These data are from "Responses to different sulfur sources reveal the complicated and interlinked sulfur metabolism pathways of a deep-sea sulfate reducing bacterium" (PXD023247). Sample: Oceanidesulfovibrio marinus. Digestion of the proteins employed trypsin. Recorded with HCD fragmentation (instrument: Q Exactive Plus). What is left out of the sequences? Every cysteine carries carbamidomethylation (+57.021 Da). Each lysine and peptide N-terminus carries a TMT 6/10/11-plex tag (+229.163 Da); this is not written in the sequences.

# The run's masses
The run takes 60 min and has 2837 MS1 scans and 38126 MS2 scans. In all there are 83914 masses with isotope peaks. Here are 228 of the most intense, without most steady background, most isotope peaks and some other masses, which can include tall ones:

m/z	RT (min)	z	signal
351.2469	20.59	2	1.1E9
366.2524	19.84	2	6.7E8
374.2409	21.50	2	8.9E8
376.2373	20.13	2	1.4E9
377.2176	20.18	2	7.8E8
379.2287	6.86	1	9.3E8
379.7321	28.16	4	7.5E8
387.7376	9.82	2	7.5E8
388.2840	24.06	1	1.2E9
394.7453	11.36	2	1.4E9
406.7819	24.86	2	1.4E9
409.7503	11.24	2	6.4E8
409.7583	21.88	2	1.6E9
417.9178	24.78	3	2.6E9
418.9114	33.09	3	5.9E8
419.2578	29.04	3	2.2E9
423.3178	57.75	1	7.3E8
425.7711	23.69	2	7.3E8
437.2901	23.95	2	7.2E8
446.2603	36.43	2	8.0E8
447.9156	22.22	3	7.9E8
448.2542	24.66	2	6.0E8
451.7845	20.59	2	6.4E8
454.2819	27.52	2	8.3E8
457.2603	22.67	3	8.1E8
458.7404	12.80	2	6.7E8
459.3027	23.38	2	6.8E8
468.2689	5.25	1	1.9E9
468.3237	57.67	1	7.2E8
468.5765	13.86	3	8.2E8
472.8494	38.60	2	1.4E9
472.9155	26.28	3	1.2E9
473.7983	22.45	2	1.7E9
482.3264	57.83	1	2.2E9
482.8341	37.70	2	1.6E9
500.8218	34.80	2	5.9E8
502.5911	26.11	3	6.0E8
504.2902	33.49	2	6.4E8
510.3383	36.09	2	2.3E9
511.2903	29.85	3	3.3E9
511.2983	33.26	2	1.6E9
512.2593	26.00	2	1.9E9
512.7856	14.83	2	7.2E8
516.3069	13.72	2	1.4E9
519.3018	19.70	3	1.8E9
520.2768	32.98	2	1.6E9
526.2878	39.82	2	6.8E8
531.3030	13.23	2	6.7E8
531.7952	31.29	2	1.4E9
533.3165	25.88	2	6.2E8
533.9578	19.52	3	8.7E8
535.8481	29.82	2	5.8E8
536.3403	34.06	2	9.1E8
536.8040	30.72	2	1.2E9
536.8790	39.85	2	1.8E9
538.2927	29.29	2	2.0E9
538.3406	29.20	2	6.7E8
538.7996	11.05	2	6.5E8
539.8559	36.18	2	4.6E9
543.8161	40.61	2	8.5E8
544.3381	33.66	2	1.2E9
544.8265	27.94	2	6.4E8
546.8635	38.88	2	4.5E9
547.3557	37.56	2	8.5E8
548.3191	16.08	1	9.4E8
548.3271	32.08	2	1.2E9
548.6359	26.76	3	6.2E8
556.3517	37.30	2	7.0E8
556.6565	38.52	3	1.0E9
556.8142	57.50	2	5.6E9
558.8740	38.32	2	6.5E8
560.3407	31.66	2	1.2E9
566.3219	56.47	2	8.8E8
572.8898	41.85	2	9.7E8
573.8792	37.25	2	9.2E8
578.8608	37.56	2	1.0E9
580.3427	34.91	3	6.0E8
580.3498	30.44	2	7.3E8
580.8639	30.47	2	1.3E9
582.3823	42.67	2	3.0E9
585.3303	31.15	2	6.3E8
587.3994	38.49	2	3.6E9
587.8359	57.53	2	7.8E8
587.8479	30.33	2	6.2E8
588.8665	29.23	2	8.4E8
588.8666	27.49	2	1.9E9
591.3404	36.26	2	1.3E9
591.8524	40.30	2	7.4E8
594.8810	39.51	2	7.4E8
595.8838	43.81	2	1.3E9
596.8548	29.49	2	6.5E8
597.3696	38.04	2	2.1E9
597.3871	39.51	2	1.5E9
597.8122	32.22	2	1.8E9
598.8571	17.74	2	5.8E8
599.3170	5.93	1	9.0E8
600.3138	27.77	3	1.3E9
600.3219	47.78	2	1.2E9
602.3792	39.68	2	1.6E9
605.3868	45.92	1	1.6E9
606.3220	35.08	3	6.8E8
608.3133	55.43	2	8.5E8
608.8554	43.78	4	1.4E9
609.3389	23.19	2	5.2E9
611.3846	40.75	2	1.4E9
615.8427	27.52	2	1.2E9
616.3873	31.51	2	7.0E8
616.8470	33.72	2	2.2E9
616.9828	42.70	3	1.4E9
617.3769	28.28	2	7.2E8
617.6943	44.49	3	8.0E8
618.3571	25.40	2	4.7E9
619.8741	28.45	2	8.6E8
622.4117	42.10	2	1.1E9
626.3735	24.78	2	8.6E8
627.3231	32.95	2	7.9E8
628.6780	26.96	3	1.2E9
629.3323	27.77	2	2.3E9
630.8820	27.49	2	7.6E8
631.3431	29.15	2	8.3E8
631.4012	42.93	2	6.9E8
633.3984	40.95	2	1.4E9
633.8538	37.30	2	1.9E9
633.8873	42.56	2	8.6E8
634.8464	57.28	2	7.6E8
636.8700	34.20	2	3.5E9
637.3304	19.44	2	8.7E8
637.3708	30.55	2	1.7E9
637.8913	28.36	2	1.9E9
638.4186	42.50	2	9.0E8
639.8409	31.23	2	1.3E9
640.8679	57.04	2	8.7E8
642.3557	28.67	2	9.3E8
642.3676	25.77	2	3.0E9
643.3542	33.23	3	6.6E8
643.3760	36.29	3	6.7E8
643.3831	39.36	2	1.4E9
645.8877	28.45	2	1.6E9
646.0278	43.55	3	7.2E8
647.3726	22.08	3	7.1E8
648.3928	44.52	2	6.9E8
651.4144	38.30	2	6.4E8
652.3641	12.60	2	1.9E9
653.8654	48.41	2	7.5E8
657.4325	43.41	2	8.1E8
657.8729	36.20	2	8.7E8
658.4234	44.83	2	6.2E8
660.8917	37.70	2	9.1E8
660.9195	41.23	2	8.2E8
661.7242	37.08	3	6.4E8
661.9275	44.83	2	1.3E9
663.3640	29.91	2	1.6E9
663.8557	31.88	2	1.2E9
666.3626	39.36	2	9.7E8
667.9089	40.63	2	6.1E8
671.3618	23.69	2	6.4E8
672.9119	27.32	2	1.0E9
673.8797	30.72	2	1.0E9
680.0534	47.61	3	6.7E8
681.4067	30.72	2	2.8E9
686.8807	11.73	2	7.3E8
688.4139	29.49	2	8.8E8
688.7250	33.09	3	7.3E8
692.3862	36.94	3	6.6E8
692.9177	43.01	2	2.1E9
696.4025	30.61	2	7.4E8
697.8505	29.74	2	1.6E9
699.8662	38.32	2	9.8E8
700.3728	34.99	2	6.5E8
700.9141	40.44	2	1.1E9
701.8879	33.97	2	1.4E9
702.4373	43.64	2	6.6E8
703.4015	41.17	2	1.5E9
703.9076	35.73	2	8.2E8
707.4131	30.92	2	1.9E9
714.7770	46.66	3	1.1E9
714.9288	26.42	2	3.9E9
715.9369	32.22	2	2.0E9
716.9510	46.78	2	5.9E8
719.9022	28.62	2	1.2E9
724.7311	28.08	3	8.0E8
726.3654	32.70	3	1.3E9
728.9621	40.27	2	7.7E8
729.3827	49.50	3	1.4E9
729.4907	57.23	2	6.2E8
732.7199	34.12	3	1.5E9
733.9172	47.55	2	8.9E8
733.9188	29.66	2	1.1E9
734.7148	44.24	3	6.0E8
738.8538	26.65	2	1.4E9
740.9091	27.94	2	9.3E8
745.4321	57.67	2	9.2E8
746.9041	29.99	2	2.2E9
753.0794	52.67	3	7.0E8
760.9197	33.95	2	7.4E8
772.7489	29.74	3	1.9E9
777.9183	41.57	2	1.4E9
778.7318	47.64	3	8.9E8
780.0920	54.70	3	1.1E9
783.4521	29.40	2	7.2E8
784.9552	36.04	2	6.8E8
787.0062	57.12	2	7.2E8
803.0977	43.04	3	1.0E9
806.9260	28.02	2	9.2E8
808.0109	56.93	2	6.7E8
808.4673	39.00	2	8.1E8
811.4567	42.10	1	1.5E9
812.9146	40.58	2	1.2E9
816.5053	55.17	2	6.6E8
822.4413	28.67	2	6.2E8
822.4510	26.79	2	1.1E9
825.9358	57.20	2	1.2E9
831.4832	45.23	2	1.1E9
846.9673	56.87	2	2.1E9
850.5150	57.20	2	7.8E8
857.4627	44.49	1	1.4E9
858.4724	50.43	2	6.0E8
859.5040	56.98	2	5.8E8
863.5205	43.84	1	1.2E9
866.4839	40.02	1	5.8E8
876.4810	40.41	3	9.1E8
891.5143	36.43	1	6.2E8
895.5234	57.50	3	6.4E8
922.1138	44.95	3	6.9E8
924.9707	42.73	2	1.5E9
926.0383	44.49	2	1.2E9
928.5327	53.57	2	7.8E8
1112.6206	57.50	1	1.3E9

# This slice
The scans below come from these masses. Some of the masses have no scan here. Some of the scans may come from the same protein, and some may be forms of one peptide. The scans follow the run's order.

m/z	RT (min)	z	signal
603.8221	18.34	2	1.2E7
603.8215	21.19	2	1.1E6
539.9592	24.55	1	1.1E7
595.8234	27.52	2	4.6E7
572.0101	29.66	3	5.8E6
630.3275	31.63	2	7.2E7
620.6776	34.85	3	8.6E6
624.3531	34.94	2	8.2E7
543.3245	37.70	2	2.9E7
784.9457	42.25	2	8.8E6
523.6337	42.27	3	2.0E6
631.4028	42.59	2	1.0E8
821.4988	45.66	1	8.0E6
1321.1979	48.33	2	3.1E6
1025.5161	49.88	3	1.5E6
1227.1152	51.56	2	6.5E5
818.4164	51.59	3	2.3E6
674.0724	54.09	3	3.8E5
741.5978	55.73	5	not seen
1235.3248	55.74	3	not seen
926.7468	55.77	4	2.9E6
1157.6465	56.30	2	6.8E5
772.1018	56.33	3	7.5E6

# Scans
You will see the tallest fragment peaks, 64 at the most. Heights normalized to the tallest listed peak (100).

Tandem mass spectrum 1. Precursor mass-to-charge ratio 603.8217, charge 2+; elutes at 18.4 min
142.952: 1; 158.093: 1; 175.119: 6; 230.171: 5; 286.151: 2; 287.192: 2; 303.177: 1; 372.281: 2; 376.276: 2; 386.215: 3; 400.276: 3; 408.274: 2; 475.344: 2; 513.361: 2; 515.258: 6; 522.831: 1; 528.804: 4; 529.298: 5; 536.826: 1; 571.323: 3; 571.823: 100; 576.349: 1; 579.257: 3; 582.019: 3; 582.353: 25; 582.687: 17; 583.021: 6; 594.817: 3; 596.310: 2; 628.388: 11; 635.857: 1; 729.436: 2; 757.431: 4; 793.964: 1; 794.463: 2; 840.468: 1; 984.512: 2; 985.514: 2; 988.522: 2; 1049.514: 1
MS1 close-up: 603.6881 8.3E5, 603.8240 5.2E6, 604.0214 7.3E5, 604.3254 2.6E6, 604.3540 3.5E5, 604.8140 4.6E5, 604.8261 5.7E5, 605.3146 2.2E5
Annotation: 175.119 y1 +R, 303.177 y2 +Q, 579.257 y4 +EM(+15.99), 287.192 b1 +G, 400.276 b2 +I, 513.361 b3 +I, 628.388 b4 +D, 757.431 b5 +E, 158.093 y1-NH3, 286.151 y2-NH3, 386.215 y3-CH4SO, 515.258 y4-CH4SO, 840.468 b6-CH4SO, 372.281 a2, 729.436 a5, 571.823 precursor-CH4SO^2, 594.817 precursor-H2O^2, 230.171 intact tag
Shortlist:
* GIIDEM(+15.99)QR, probability 99%
Protein: PAS domain-containing protein (E8L03_18510, A0ABX6NJG5)

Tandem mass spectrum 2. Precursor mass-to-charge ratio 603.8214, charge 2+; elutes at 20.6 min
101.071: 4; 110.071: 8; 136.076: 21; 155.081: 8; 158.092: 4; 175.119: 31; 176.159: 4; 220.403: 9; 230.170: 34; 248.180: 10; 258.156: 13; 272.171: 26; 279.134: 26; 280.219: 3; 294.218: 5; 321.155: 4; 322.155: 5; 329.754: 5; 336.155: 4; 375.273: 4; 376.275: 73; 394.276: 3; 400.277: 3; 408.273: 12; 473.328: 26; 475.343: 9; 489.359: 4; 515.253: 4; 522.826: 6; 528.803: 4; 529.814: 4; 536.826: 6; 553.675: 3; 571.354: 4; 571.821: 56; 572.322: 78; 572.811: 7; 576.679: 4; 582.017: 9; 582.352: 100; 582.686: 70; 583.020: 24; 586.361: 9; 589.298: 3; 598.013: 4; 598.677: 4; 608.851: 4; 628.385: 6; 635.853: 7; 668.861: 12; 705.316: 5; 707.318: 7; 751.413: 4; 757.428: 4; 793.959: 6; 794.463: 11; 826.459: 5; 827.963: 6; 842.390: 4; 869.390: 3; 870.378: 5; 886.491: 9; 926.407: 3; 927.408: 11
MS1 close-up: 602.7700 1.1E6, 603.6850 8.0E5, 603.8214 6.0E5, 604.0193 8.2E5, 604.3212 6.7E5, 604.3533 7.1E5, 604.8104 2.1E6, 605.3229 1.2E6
The same precursor as scan 1, but 2 min later. Shared peaks include scan 1's b2, b4, b5 and y1.
Annotation: 175.119 y1 +R, 400.277 b2 +GI, 628.385 b4 +ID, 757.428 b5 +E, 158.092 y1-NH3, 515.253 y4-CH4SO, 571.821 precursor-CH4SO^2, 101.071 immonium Q, 230.170 intact tag, 572.322 precursor-CH4SO^2 isotope
Shortlist:
* GIIDEM(+15.99)QR, probability 90%
Protein: PAS domain-containing protein (E8L03_18510, A0ABX6NJG5)

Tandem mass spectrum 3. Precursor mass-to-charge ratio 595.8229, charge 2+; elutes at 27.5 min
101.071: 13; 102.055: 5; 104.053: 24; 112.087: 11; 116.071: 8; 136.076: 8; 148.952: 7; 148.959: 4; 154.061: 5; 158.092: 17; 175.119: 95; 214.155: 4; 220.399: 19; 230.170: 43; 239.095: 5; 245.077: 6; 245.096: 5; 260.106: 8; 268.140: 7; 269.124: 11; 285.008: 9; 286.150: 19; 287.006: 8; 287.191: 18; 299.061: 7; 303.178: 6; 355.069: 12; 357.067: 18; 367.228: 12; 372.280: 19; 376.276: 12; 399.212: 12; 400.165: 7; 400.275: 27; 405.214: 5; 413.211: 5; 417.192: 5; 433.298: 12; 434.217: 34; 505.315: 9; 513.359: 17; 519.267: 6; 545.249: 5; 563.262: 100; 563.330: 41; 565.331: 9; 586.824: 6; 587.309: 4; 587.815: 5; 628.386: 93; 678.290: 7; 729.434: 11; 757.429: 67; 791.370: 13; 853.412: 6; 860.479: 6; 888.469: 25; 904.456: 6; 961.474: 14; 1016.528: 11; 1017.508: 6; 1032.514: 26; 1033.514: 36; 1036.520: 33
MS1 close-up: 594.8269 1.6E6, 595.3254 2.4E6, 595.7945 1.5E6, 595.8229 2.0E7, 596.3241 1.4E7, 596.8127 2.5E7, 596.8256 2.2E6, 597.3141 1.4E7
Against scan 2, the neutral mass is about 16.00 Da lighter. The peaks in common include scan 2's b2, b4, b5 and y1.
Annotation: 175.119 y1 +R, 303.178 y2 +Q, 434.217 y3 +M, 563.262 y4 +E, 678.290 y5 +D, 791.370 y6 +I, 904.456 y7 +I, 287.191 b1 +G, 400.275 b2 +I, 513.359 b3 +I, 628.386 b4 +D, 757.429 b5 +E, 888.469 b6 +M, 1016.528 b7 +Q, 158.092 y1-NH3, 286.150 y2-NH3, 417.192 y3-NH3, 545.249 y4-H2O, 372.280 a2, 729.434 a5, 860.479 a6, 587.309 precursor-NH3^2, 245.077 internal DE, 260.106 internal MQ, 101.071 immonium Q, 102.055 immonium E, 104.053 immonium M, 112.087 immonium R-NH3, 230.170 intact tag, 587.815 precursor-NH3^2 isotope
Shortlist:
* GIIDEMQR, probability 99%
Protein: PAS domain-containing protein (E8L03_18510, A0ABX6NJG5)

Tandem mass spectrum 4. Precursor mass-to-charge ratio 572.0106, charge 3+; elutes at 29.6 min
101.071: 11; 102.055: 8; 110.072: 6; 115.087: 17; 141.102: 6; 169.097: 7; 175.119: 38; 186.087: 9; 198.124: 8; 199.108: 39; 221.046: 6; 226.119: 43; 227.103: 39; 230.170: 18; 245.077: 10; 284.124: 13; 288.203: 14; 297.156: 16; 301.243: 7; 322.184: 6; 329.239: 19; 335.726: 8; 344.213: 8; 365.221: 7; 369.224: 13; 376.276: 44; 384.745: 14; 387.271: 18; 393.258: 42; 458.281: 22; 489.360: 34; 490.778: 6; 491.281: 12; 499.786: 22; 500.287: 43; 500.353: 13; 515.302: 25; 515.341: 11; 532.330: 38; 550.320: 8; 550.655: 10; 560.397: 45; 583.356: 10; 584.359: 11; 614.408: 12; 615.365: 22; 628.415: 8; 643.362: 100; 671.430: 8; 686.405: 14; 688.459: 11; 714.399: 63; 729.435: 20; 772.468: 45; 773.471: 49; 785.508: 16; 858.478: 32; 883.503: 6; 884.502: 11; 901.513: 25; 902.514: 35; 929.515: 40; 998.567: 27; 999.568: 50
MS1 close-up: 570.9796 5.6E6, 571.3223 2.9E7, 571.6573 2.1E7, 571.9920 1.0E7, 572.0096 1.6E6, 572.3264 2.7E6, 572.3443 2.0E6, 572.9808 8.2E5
Annotation: none
Shortlist: unknown

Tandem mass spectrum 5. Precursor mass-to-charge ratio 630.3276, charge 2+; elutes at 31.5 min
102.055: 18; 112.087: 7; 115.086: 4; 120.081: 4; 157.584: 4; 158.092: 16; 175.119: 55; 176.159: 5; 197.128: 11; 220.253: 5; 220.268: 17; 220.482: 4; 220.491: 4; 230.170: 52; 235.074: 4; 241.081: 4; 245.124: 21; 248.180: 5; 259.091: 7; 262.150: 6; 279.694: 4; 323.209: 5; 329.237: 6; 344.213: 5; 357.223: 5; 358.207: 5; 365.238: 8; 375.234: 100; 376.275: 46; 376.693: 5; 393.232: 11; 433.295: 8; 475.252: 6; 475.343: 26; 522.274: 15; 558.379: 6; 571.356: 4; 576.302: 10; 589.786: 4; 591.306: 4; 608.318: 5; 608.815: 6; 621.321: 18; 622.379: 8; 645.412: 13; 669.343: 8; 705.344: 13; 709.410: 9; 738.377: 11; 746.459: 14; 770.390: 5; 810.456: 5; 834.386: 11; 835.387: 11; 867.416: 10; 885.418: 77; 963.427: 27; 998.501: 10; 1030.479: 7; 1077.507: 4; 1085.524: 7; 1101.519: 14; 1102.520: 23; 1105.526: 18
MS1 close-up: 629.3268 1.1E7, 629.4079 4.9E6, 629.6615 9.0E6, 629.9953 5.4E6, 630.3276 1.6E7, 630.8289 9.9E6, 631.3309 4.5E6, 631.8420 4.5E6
Annotation: 175.119 y1 +R, 262.150 y2 +S, 375.234 y3 +L, 591.306 y5 +TD, 738.377 y6 +F, 867.416 y7 +E, 393.232 b1 +Y, 522.274 b2 +E, 669.343 b3 +F, 770.390 b4 +T, 885.418 b5 +D, 998.501 b6 +L, 1085.524 b7 +S, 158.092 y1-NH3, 245.124 y2-NH3, 357.223 y3-H2O, 358.207 y3-NH3, 365.238 a1, 621.321 precursor-H2O^2, 102.055 immonium E, 112.087 immonium R-NH3, 120.081 immonium F, 230.170 intact tag
Shortlist:
* YEFTDLSR, probability 99%
Protein: PAS domain-containing protein (E8L03_18510, A0ABX6NJG5)

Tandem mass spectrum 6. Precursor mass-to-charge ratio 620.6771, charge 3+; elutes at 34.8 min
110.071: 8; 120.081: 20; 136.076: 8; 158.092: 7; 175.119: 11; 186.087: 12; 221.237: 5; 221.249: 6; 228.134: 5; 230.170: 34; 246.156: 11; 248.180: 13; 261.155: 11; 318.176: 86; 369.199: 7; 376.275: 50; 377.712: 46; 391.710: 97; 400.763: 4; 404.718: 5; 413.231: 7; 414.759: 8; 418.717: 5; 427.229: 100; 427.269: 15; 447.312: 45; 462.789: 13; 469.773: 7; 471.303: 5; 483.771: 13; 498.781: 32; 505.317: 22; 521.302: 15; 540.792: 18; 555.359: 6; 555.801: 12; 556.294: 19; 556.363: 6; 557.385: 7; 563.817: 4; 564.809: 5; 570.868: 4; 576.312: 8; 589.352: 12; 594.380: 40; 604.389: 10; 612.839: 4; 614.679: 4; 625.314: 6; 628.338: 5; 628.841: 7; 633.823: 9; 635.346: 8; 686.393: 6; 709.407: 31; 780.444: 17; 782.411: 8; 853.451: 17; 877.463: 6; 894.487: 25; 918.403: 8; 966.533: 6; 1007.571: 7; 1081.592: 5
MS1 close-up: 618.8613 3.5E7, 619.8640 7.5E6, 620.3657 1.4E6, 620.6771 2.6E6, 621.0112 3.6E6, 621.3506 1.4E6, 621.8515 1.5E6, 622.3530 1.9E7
Annotation: 376.275 y1 +K, 447.312 y2 +A, 594.380 y3 +F, 709.407 y4 +D, 780.444 y5 +A, 894.487 y6 +N, 1007.571 y7 +I, 521.302 b3 +PGH, 261.155 b3^2, 635.346 b4 +N, 318.176 b4^2, 782.411 b5 +F, 391.710 b5^2, 853.451 b6 +A, 427.229 b6^2, 966.533 b7 +I, 483.771 b7^2, 540.792 b8^2 +N, 576.312 b9^2 +A, 633.823 b10^2 +D, 877.463 y6-NH3, 418.717 b6-NH3^2, 625.314 b10-NH3^2, 614.679 precursor-H2O^3, 158.092 internal NA-CO, 186.087 internal NA, 228.134 internal IN, 110.071 immonium H, 120.081 immonium F, 230.170 intact tag
Shortlist:
* PGHNFAINADFAK, probability 99%
Protein: DJ-1/PfpI family protein (E8L03_12615, A0ABX6NGM7)

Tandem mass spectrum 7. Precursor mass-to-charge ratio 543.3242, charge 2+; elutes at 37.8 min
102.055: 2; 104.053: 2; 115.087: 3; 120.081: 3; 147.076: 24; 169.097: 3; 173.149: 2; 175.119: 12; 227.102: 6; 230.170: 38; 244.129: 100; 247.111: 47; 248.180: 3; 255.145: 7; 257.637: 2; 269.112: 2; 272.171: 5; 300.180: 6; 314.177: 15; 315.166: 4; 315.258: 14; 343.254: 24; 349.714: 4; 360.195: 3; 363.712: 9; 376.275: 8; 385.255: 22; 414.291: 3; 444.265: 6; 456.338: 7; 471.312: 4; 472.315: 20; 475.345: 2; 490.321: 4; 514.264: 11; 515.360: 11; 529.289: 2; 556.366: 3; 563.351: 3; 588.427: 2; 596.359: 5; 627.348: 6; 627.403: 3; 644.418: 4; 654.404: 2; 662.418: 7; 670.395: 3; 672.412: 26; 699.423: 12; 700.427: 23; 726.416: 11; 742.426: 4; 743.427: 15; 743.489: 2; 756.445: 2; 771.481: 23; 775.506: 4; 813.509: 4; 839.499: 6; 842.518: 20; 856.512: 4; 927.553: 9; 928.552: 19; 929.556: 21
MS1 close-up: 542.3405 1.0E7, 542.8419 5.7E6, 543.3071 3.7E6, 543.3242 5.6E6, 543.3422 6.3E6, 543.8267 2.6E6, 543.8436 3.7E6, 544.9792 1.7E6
Annotation: 175.119 y1 +R, 272.171 y2 +P, 742.426 y6, 700.427 b4, 255.145 y2-NH3, 230.170 intact tag
Shortlist:
* NSLRNPR, probability 60%
* something else, probability 40%
Protein: Uncharacterized protein (DQK91_23495, A0A6P1Z8P9), if the peptide is right

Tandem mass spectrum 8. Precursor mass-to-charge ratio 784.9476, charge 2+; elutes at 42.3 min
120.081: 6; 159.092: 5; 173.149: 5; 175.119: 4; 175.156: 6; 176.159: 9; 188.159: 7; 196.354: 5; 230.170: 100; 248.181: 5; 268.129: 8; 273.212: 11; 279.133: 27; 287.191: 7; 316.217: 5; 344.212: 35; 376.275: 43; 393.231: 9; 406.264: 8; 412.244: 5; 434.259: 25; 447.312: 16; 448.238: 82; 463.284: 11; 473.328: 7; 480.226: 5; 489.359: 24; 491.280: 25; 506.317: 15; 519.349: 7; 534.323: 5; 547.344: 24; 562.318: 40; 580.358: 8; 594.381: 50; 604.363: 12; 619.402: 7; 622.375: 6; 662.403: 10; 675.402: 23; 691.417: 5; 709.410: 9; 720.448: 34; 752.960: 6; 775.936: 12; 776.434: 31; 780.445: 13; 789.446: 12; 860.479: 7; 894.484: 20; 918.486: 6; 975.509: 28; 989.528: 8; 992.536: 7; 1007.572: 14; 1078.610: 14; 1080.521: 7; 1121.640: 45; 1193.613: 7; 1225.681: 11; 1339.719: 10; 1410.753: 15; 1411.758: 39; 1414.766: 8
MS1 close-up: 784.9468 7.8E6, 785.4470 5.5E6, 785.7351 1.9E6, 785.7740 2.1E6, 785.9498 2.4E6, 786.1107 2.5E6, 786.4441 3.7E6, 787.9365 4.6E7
Against scan 6, the neutral mass is about 291.13 Da lighter. The peaks in common include scan 6's y1, y2, y3, y4, y5, y6 and y7. Shifted by that mass: scan 6's b4 to 344.212 (b1 here), b5 to 491.280 (b2 here), b6 to 562.318 (b3 here), b7 to 675.402 (b4 here).
Annotation: 376.275 y1 +K, 447.312 y2 +A, 594.381 y3 +F, 709.410 y4 +D, 780.445 y5 +A, 894.484 y6 +N, 1007.572 y7 +I, 1078.610 y8 +A, 1225.681 y9 +F, 344.212 b1 +N, 491.280 b2 +F, 562.318 b3 +A, 675.402 b4 +I, 789.446 b5 +N, 860.479 b6 +A, 975.509 b7 +D, 1193.613 b9 +FA, 316.217 a1, 463.284 a2, 534.323 a3, 775.936 precursor-H2O^2, 776.434 precursor-NH3^2, 120.081 immonium F, 230.170 intact tag
Shortlist:
* NFAINADFAK, probability 99%
Protein: DJ-1/PfpI family protein (E8L03_12615, A0ABX6NGM7)

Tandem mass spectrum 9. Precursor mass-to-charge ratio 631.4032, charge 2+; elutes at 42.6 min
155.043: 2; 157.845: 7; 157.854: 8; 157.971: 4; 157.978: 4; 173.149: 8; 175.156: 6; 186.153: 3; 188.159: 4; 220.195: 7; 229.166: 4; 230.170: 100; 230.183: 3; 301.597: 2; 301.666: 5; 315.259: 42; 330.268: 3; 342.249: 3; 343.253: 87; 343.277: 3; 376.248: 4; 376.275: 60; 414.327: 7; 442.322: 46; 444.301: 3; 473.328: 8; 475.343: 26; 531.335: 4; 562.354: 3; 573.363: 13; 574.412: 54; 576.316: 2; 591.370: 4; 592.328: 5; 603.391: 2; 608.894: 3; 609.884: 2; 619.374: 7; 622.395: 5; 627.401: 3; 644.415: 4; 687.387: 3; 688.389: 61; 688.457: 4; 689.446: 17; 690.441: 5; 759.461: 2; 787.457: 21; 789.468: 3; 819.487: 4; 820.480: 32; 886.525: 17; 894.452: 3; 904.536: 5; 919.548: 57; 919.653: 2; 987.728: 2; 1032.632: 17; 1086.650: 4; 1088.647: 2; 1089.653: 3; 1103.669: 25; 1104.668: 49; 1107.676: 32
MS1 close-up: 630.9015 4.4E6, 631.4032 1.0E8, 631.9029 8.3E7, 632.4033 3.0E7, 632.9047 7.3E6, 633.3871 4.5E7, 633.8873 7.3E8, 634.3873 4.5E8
Annotation: 376.275 y1 +K, 475.343 y2 +V, 574.412 y3 +V, 820.480 y5 +MD, 919.548 y6 +V, 343.253 b1 +I, 442.322 b2 +V, 573.363 b3 +M, 688.389 b4 +D, 787.457 b5 +V, 886.525 b6 +V, 315.259 a1, 414.327 a2, 759.461 a5, 622.395 precursor-H2O^2, 230.170 intact tag
Shortlist:
* IVMDVVK, probability 99%
Protein: PAS domain-containing protein (E8L03_18510, A0ABX6NJG5)

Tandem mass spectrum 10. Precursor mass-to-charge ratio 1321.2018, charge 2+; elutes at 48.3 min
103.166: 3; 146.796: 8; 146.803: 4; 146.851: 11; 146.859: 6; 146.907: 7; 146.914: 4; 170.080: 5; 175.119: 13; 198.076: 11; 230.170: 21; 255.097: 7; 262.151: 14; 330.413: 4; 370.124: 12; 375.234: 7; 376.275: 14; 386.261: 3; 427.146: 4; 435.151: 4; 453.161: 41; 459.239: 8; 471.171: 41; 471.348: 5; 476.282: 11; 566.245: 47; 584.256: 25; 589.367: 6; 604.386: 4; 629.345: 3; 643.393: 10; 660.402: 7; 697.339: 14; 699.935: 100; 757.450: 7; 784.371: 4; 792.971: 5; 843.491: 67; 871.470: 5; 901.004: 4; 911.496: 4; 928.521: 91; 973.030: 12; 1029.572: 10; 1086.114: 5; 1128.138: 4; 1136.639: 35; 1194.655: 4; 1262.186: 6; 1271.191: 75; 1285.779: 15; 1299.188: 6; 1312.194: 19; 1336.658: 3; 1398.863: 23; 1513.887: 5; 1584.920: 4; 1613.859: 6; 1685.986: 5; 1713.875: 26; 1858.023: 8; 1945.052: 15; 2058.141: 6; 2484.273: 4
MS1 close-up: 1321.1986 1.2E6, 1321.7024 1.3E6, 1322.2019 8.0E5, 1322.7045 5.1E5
Annotation: 175.119 y1 +R, 262.151 y2 +S, 1312.194 precursor-H2O^2, 230.170 intact tag
Shortlist:
* GFSANSARLPGVSRSGFSSVSVSR, probability 25%
* NDGLLEQYSSPQAEYILDK, probability 25%
* something else, probability 50%
The evidence is split between these peptides.

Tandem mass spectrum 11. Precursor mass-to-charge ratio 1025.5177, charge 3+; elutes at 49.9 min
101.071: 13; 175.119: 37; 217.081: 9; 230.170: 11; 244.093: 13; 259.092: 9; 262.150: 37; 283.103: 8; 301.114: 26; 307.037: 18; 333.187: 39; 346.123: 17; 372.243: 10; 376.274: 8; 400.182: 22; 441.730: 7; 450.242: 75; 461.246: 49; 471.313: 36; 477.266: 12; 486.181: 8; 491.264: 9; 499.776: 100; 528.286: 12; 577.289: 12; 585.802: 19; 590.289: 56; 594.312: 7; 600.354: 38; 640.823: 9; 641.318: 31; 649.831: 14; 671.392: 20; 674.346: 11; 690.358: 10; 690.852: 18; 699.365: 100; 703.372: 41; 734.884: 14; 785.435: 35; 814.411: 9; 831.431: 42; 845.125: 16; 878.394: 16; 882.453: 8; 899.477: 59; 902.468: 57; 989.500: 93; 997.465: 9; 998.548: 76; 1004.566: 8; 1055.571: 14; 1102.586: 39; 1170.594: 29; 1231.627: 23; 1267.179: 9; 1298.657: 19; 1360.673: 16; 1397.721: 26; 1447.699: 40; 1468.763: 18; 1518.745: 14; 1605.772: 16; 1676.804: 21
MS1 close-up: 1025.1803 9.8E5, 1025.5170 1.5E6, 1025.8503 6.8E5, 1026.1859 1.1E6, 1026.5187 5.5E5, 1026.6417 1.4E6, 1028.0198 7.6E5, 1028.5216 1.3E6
Annotation: 175.119 y1 +R, 262.150 y2 +S, 333.187 y3 +A, 461.246 y4 +Q, 590.289 y5 +E, 703.372 y6 +I, 831.431 y7 +Q, 902.468 y8 +A, 989.500 y9 +S, 1102.586 y10 +L, 1231.627 y11 +E, 1360.673 y12 +E, 1447.699 y13 +S, 1518.745 y14 +A, 1605.772 y15 +S, 1676.804 y16 +A, 372.243 b2 +AA, 471.313 b3 +V, 600.354 b4 +E, 671.392 b5 +A, 785.435 b6 +N, 899.477 b7 +N, 998.548 b8 +V, 1055.571 b9 +G, 1170.594 b10 +D, 1298.657 b11 +Q, 1397.721 b12 +V, 1468.763 b13 +A, 814.411 y7-NH3, 882.453 b7-NH3, 217.081 internal SE, 244.093 internal DQ, 259.092 internal EE, 301.114 internal GDQ, 346.123 internal SEE, 400.182 internal VGDQ, 101.071 immonium Q, 230.170 intact tag
Shortlist:
* AAVEANNVGDQVASASEELSAQIEQASR via the M+1 peak, probability 99%
Protein: PAS domain-containing protein (E8L03_18510, A0ABX6NJG5)

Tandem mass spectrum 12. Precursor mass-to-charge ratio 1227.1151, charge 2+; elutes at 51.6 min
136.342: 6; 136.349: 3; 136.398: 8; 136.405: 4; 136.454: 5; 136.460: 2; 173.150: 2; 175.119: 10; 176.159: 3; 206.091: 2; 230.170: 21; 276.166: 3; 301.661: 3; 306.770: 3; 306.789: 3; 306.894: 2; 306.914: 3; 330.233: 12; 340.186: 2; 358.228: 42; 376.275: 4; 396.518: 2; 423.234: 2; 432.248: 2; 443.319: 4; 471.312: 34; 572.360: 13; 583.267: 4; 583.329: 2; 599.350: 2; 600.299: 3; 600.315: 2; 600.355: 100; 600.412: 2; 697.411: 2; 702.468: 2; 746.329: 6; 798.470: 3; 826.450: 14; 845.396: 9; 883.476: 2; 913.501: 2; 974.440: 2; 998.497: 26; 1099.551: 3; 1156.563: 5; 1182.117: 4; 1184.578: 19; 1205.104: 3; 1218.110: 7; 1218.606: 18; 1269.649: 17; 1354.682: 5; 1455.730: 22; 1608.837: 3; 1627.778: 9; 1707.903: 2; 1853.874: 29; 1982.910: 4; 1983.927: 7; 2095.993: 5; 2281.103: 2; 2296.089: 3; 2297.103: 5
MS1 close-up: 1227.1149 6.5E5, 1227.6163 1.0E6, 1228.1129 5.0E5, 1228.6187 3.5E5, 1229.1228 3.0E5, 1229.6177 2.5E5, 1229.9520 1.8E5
Annotation: 175.119 y1 +R, 276.166 y2 +T, 423.234 y3 +F, 583.267 y4 +C, 746.329 y5 +Y, 845.396 y6 +V, 974.440 y7 +E, 1184.578 y9 +PL, 1354.682 y11 +GL, 1455.730 y12 +T, 1627.778 y14 +GD, 1853.874 y16 +PE, 1982.910 y17 +E, 2095.993 y18 +L, 358.228 b1 +Q, 471.312 b2 +L, 600.355 b3 +E, 697.411 b4 +P, 826.450 b5 +E, 883.476 b6 +G, 998.497 b7 +D, 1099.551 b8 +T, 1156.563 b9 +G, 1269.649 b10 +L, 1608.837 b13 +PLE, 1707.903 b14 +V, 583.329 b3-NH3, 330.233 a1, 443.319 a2, 572.360 a3, 1218.110 precursor-H2O^2, 1218.606 precursor-NH3^2, 340.186 internal LEP, 230.170 intact tag, 1983.927 y17 isotope
Shortlist:
* QLEPEGDTGLPLEVYCFTR, probability 99%
Protein: Mechanosensitive ion channel (DQK91_15635, A0A6P1ZDW5)

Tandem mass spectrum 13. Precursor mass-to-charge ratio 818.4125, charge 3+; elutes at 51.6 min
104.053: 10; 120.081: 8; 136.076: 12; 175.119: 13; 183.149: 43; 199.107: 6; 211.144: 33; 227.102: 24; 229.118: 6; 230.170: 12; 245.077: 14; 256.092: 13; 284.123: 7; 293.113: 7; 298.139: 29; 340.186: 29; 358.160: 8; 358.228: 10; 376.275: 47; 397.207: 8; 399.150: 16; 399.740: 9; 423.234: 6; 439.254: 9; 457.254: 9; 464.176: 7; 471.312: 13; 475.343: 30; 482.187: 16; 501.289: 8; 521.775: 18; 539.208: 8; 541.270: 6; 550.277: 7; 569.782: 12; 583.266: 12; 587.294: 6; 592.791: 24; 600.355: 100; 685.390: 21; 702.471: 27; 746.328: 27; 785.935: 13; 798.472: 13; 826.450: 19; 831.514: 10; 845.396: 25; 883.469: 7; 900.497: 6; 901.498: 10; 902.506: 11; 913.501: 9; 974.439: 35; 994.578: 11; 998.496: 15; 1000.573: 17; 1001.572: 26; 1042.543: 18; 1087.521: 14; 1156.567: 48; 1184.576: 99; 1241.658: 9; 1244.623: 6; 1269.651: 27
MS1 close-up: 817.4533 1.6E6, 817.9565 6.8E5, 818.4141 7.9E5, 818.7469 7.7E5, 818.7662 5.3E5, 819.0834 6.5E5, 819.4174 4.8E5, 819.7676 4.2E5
The same neutral mass as scan 12, in a different charge state and at about the same time. Shared peaks include that scan's b10, y1, y3, y4, y5, y6, y7 and y9.
Annotation: 175.119 y1 +R, 423.234 y3 +FT, 583.266 y4 +C, 746.328 y5 +Y, 845.396 y6 +V, 974.439 y7 +E, 1087.521 y8 +L, 1184.576 y9 +P, 592.791 y9^2, 358.228 b1 +Q, 471.312 b2 +L, 600.355 b3 +E, 826.450 b5 +PE, 883.469 b6 +G, 998.496 b7 +D, 1156.567 b9 +TG, 1269.651 b10 +L, 1241.658 a10, 183.149 internal LP-CO, 199.107 internal EP-CO, 211.144 internal LP, 227.102 internal EP, 229.118 internal EV, 284.123 internal PEG, 340.186 internal LEP, 399.150 internal PEGD, 439.254 internal PLEV, 120.081 immonium F, 136.076 immonium Y, 230.170 intact tag
Shortlist:
* QLEPEGDTGLPLEVYCFTR, probability 99%
Protein: Mechanosensitive ion channel (DQK91_15635, A0A6P1ZDW5)

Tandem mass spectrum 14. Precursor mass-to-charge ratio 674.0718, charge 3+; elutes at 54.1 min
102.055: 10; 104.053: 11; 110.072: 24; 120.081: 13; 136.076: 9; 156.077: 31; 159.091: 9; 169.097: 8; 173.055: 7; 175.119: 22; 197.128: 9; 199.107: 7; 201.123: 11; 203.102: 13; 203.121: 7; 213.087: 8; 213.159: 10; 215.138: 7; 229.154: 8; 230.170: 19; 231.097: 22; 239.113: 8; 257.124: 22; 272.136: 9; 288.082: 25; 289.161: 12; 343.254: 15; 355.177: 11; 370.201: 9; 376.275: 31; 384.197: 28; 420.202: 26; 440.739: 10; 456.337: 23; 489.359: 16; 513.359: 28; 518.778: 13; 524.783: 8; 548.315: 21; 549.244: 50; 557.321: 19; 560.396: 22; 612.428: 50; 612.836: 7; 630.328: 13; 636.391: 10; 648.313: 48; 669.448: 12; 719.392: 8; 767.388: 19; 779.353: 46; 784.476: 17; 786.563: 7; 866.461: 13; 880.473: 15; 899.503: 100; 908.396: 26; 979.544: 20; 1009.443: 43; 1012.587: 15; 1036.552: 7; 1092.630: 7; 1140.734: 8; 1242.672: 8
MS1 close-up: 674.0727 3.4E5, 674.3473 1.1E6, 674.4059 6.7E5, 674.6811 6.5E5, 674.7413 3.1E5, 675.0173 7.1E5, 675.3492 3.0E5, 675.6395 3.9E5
Annotation: 376.275 y1 +K, 489.359 y2 +L, 560.396 y3 +A, 786.563 y5 +LL, 1140.734 y8 +PAW, 630.328 b4, 767.388 b5 +H, 384.197 b5^2, 880.473 b6 +I, 440.739 b6^2, 524.783 b8^2 +PA, 102.055 immonium E, 110.072 immonium H, 159.091 immonium W, 230.170 intact tag
Shortlist:
* AAEEHIPAWLLALK, probability 99%
Protein: Mechanosensitive ion channel (DQK91_15635, A0A6P1ZDW5)
Further peaks fit a co-eluting peptide: LIGVGDDITEMVEMNR, charge 3, m/z 674.35; its peaks: 175.119 y1, 289.161 y2, 420.202 y3, 456.337 b2, 513.359 b3, 549.244 y4, 612.428 b4, 648.313 y5, 669.448 b5, 779.353 y6, 784.476 b6, 899.503 b7, 908.396 y7, 1009.443 y8, 1012.587 b8, 1242.672 b10

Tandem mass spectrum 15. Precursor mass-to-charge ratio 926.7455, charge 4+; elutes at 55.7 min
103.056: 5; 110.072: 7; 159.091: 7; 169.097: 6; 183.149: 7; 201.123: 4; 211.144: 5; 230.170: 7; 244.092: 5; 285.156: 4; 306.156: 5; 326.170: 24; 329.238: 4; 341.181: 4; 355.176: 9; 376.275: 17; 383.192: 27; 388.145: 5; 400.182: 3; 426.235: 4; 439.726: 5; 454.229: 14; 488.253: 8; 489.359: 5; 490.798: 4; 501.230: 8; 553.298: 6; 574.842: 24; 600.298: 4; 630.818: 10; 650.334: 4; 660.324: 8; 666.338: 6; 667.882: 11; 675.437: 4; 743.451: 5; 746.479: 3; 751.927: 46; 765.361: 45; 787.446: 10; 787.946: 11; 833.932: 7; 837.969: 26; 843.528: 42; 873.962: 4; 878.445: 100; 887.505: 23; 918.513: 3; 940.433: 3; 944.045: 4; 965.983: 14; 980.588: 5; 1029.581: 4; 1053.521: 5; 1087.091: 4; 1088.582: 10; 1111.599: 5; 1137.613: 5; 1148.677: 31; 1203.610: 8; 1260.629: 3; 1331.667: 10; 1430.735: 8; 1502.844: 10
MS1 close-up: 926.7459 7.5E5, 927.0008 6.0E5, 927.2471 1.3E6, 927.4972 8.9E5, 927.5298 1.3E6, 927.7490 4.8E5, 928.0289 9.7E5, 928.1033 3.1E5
Annotation: 376.275 y1 +K, 489.359 y2 +L, 675.437 y3 +W, 746.479 y4 +A, 843.528 y5 +P, 980.588 y6 +H, 490.798 y6^2, 1148.677 y8 +PA, 574.842 y8^2, 667.882 y9^2 +W, 1502.844 y11 +PA, 751.927 y11^2, 787.446 y12^2 +A, 837.969 y13^2 +T, 887.505 y14^2 +V, 944.045 y15^2 +L, 1029.581 y17^2 +GN, 1087.091 y18^2 +D, 1137.613 y19^2 +T, 650.334 b4, 765.361 b5 +D, 878.445 b6 +I, 1088.582 b8 +PI, 1203.610 b9 +D, 1260.629 b10 +G, 1331.667 b11 +A, 1430.735 b12 +V, 169.097 internal AP, 183.149 internal IP-CO, 201.123 internal VT, 211.144 internal IP, 244.092 internal DGA, 285.156 internal GNL, 306.156 internal PAH, 326.170 internal DIP, 341.181 internal TAPA, 355.176 internal PAW, 383.192 internal PIDG, 388.145 internal TDGN, 400.182 internal DGNL, 454.229 internal PIDGA, 553.298 internal PIDGAV, 660.324 internal PAWPAH, 110.072 immonium H, 159.091 immonium W, 230.170 intact tag, 787.946 y12^2 isotope
Shortlist:
* GEYADIPIDGAVTDGNLVTAPAWPAHPAWLK, probability 99%
Protein: DJ-1/PfpI family protein (E8L03_12615, A0ABX6NGM7)

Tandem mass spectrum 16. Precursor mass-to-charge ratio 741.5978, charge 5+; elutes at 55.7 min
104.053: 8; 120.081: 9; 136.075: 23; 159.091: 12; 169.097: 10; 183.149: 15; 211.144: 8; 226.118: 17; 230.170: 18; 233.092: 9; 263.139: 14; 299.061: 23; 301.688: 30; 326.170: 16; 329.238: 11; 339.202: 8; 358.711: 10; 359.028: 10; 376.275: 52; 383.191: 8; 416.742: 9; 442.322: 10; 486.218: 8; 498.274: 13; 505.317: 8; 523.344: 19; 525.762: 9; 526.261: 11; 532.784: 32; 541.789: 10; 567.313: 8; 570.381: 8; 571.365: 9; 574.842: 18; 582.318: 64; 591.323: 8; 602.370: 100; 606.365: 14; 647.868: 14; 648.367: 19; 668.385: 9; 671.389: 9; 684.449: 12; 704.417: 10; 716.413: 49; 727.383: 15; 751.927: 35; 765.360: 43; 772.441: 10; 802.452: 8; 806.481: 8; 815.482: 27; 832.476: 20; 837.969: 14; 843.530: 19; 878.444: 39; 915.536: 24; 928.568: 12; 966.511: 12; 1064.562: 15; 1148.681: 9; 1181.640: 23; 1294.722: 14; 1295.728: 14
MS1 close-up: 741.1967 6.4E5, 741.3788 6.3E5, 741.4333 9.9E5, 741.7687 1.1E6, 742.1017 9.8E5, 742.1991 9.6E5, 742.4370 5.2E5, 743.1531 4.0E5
Same neutral mass as scan 15, at another charge and at about the same time. The peaks in common include that scan's b5, b6, y1, y5, y8, y8^2, y11^2 and y13^2.
Annotation: 376.275 y1 +K, 843.530 y5, 1148.681 y8 +PAH, 574.842 y8^2, 751.927 y11^2 +PAW, 837.969 y13^2 +TA, 765.360 b5, 878.444 b6 +I, 326.170 internal DIP, 383.191 internal PIDG, 136.075 immonium Y, 159.091 immonium W, 230.170 intact tag
Shortlist:
* GEYADIPIDGAVTDGNLVTAPAWPAHPAWLK, probability 60%
* something else, probability 40%
Protein: DJ-1/PfpI family protein (E8L03_12615, A0ABX6NGM7), if the peptide is right

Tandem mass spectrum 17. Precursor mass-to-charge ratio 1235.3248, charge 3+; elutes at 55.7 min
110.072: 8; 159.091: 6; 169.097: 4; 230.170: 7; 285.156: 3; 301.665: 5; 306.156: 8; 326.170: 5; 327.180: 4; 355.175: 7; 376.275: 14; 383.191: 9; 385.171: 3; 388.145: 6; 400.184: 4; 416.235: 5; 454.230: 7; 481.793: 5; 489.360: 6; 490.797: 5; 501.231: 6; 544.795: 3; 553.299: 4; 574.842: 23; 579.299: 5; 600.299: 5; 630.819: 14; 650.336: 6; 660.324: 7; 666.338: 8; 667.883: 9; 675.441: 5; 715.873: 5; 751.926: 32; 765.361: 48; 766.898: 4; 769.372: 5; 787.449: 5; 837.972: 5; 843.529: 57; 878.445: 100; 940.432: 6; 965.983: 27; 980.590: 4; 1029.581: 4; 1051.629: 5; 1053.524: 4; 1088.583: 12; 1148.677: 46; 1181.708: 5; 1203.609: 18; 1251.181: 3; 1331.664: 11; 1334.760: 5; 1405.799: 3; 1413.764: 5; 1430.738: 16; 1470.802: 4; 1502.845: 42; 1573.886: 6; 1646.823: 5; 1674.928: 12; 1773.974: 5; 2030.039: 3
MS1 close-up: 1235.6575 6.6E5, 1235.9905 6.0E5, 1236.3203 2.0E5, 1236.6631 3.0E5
The same neutral mass as scan 15, in a different charge state and at about the same time. Shared peaks include scan 15's y8, y8^2, y9^2, y11, y11^2, y12^2, y13^2 and y17^2.
Annotation: 376.275 y1 +K, 489.360 y2 +L, 675.441 y3 +W, 843.529 y5 +PA, 980.590 y6 +H, 490.797 y6^2, 1051.629 y7 +A, 1148.677 y8 +P, 574.842 y8^2, 1334.760 y9 +W, 667.883 y9^2, 1405.799 y10 +A, 1502.845 y11 +P, 751.926 y11^2, 1573.886 y12 +A, 787.449 y12^2, 1674.928 y13 +T, 837.972 y13^2, 1029.581 y17^2, 1251.181 y22^2, 1413.764 y25^2 +PID, 416.235 b2 +GE, 579.299 b3 +Y, 650.336 b4 +A, 765.361 b5 +D, 878.445 b6 +I, 1088.583 b8 +PI, 1203.609 b9 +D, 1331.664 b11 +GA, 1430.738 b12 +V, 1646.823 b14 +TD, 2030.039 b18, 169.097 internal AP, 285.156 internal GNL, 306.156 internal PAH, 326.170 internal DIP, 355.175 internal PAW, 383.191 internal PIDG, 388.145 internal TDGN, 400.184 internal DGNL, 454.230 internal PIDGA, 553.299 internal PIDGAV, 660.324 internal PAWPAH, 110.072 immonium H, 159.091 immonium W, 230.170 intact tag
Shortlist:
* GEYADIPIDGAVTDGNLVTAPAWPAHPAWLK, probability 99%
Protein: DJ-1/PfpI family protein (E8L03_12615, A0ABX6NGM7)

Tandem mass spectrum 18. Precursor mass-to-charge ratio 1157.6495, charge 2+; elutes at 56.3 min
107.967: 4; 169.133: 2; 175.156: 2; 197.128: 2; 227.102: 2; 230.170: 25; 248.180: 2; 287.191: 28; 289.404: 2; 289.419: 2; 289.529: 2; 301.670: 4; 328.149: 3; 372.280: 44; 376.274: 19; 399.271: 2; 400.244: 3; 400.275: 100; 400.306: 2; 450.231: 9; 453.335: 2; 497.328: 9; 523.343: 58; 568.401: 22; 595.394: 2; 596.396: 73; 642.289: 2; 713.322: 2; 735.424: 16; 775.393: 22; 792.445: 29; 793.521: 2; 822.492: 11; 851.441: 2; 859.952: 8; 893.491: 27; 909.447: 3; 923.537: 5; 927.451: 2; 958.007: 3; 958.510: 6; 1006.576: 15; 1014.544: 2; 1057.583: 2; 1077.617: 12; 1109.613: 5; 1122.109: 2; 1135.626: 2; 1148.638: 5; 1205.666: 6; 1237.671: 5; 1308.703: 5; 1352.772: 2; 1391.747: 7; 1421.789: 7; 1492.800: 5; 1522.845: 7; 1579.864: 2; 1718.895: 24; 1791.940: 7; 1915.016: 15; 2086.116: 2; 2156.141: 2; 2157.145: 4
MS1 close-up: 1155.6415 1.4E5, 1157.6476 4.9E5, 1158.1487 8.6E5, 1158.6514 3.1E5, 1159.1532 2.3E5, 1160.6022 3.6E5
Annotation: 376.274 y1 +K, 523.343 y2 +F, 735.424 y4 +PD, 792.445 y5 +G, 893.491 y6 +T, 1006.576 y7 +L, 1077.617 y8 +A, 1205.666 y9 +Q, 1391.747 y10 +W, 1492.800 y11 +T, 1718.895 y13 +PE, 859.952 y13^2, 1915.016 y15 +PV, 958.007 y15^2, 1014.544 y16^2 +I, 287.191 b1 +G, 400.275 b2 +I, 497.328 b3 +P, 596.396 b4 +V, 822.492 b6 +PE, 923.537 b7 +T, 1109.613 b8 +W, 1237.671 b9 +Q, 1308.703 b10 +A, 1421.789 b11 +L, 1522.845 b12 +T, 1579.864 b13 +G, 1791.940 b15 +PD, 851.441 y13-NH3^2, 372.280 a2, 568.401 a4, 1148.638 precursor-H2O^2, 169.133 internal PV-CO, 197.128 internal PV, 227.102 internal PE, 328.149 internal PET, 642.289 internal PETWQ, 713.322 internal PETWQA, 230.170 intact tag, 958.510 y15^2 isotope
Shortlist:
* GIPVPETWQALTGPDFK, probability 99%
Protein: ABC transporter substrate-binding protein (DQK91_01310, A0A6P1ZM45)

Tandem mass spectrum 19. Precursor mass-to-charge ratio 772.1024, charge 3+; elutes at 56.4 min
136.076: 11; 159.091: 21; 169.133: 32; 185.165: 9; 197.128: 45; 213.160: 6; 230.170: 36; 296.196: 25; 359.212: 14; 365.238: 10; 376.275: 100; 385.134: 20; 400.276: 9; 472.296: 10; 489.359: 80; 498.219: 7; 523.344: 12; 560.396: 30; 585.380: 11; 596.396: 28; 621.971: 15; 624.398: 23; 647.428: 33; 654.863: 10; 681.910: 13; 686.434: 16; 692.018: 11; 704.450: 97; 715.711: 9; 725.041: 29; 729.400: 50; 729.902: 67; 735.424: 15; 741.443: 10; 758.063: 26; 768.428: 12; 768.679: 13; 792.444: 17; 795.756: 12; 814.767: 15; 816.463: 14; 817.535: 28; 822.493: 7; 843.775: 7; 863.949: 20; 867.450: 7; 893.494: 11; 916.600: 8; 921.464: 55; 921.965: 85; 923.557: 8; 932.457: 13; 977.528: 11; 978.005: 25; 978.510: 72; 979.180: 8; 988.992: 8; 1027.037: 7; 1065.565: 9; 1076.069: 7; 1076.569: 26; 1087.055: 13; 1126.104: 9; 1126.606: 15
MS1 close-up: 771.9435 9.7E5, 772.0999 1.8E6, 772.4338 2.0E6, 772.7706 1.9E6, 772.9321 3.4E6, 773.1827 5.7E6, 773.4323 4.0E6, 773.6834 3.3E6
The same neutral mass as scan 18, in a different charge state and at about the same time. The peaks in common include scan 18's b2, b4, b6, y1, y2, y4, y5 and y6.
Annotation: 376.275 y1 +K, 523.344 y2 +F, 735.424 y4 +PD, 792.444 y5 +G, 893.494 y6 +T, 400.276 b2 +GI, 596.396 b4 +PV, 822.493 b6 +PE, 359.212 y4-H2O^2, 159.091 immonium W, 230.170 intact tag
Shortlist:
* GIPVPETWQALTGPDFK, probability 99%
Protein: ABC transporter substrate-binding protein (DQK91_01310, A0A6P1ZM45)

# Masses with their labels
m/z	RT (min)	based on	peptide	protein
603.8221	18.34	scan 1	GIIDEM(+15.99)QR	PAS domain-containing protein (A0ABX6NJG5)
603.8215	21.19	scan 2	GIIDEM(+15.99)QR	PAS domain-containing protein (A0ABX6NJG5)
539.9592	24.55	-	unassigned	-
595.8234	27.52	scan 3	GIIDEMQR	PAS domain-containing protein (A0ABX6NJG5)
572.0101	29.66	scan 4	unassigned	-
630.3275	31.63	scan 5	YEFTDLSR	PAS domain-containing protein (A0ABX6NJG5)
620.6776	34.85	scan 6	PGHNFAINADFAK	DJ-1/PfpI family protein (A0ABX6NGM7)
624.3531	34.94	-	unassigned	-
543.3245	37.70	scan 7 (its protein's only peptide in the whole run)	NSLRNPR (uncertain)	Uncharacterized protein (A0A6P1Z8P9), if the peptide is right (rests on one peptide)
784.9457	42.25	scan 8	NFAINADFAK	DJ-1/PfpI family protein (A0ABX6NGM7)
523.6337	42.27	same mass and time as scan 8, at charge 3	NFAINADFAK	DJ-1/PfpI family protein (A0ABX6NGM7)
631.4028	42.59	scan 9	IVMDVVK	PAS domain-containing protein (A0ABX6NJG5)
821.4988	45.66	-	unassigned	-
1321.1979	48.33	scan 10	GFSANSARLPGVSRSGFSSVSVSR (only a guess)	-
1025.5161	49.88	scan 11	AAVEANNVGDQVASASEELSAQIEQASR via the M+1 peak	PAS domain-containing protein (A0ABX6NJG5)
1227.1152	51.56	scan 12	QLEPEGDTGLPLEVYCFTR	Mechanosensitive ion channel (A0A6P1ZDW5)
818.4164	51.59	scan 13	QLEPEGDTGLPLEVYCFTR	Mechanosensitive ion channel (A0A6P1ZDW5)
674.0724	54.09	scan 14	AAEEHIPAWLLALK	Mechanosensitive ion channel (A0A6P1ZDW5)
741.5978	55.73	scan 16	GEYADIPIDGAVTDGNLVTAPAWPAHPAWLK (uncertain)	DJ-1/PfpI family protein (A0ABX6NGM7), if the peptide is right
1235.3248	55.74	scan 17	GEYADIPIDGAVTDGNLVTAPAWPAHPAWLK	DJ-1/PfpI family protein (A0ABX6NGM7)
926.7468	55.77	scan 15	GEYADIPIDGAVTDGNLVTAPAWPAHPAWLK	DJ-1/PfpI family protein (A0ABX6NGM7)
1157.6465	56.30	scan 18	GIPVPETWQALTGPDFK	ABC transporter substrate-binding protein (A0A6P1ZM45)
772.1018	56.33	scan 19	GIPVPETWQALTGPDFK	ABC transporter substrate-binding protein (A0A6P1ZM45)

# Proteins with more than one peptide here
- Scans 1, 2, 3, 5, 9 and 11: 4 peptides of PAS domain-containing protein (E8L03_18510, A0ABX6NJG5). These scans cover residues 338-345, 490-517, 567-573 and 762-769 of its 770 residues.
- Scans 6, 8, 15 and 17: 3 peptides of DJ-1/PfpI family protein (E8L03_12615, A0ABX6NGM7). These scans cover residues 62-74 and 150-180 of its 189 residues. Scan 16 may belong here too.
- Scans 12, 13 and 14: 2 peptides of Mechanosensitive ion channel (DQK91_15635, A0A6P1ZDW5). These scans cover residues 2-15 and 354-372 of its 419 residues.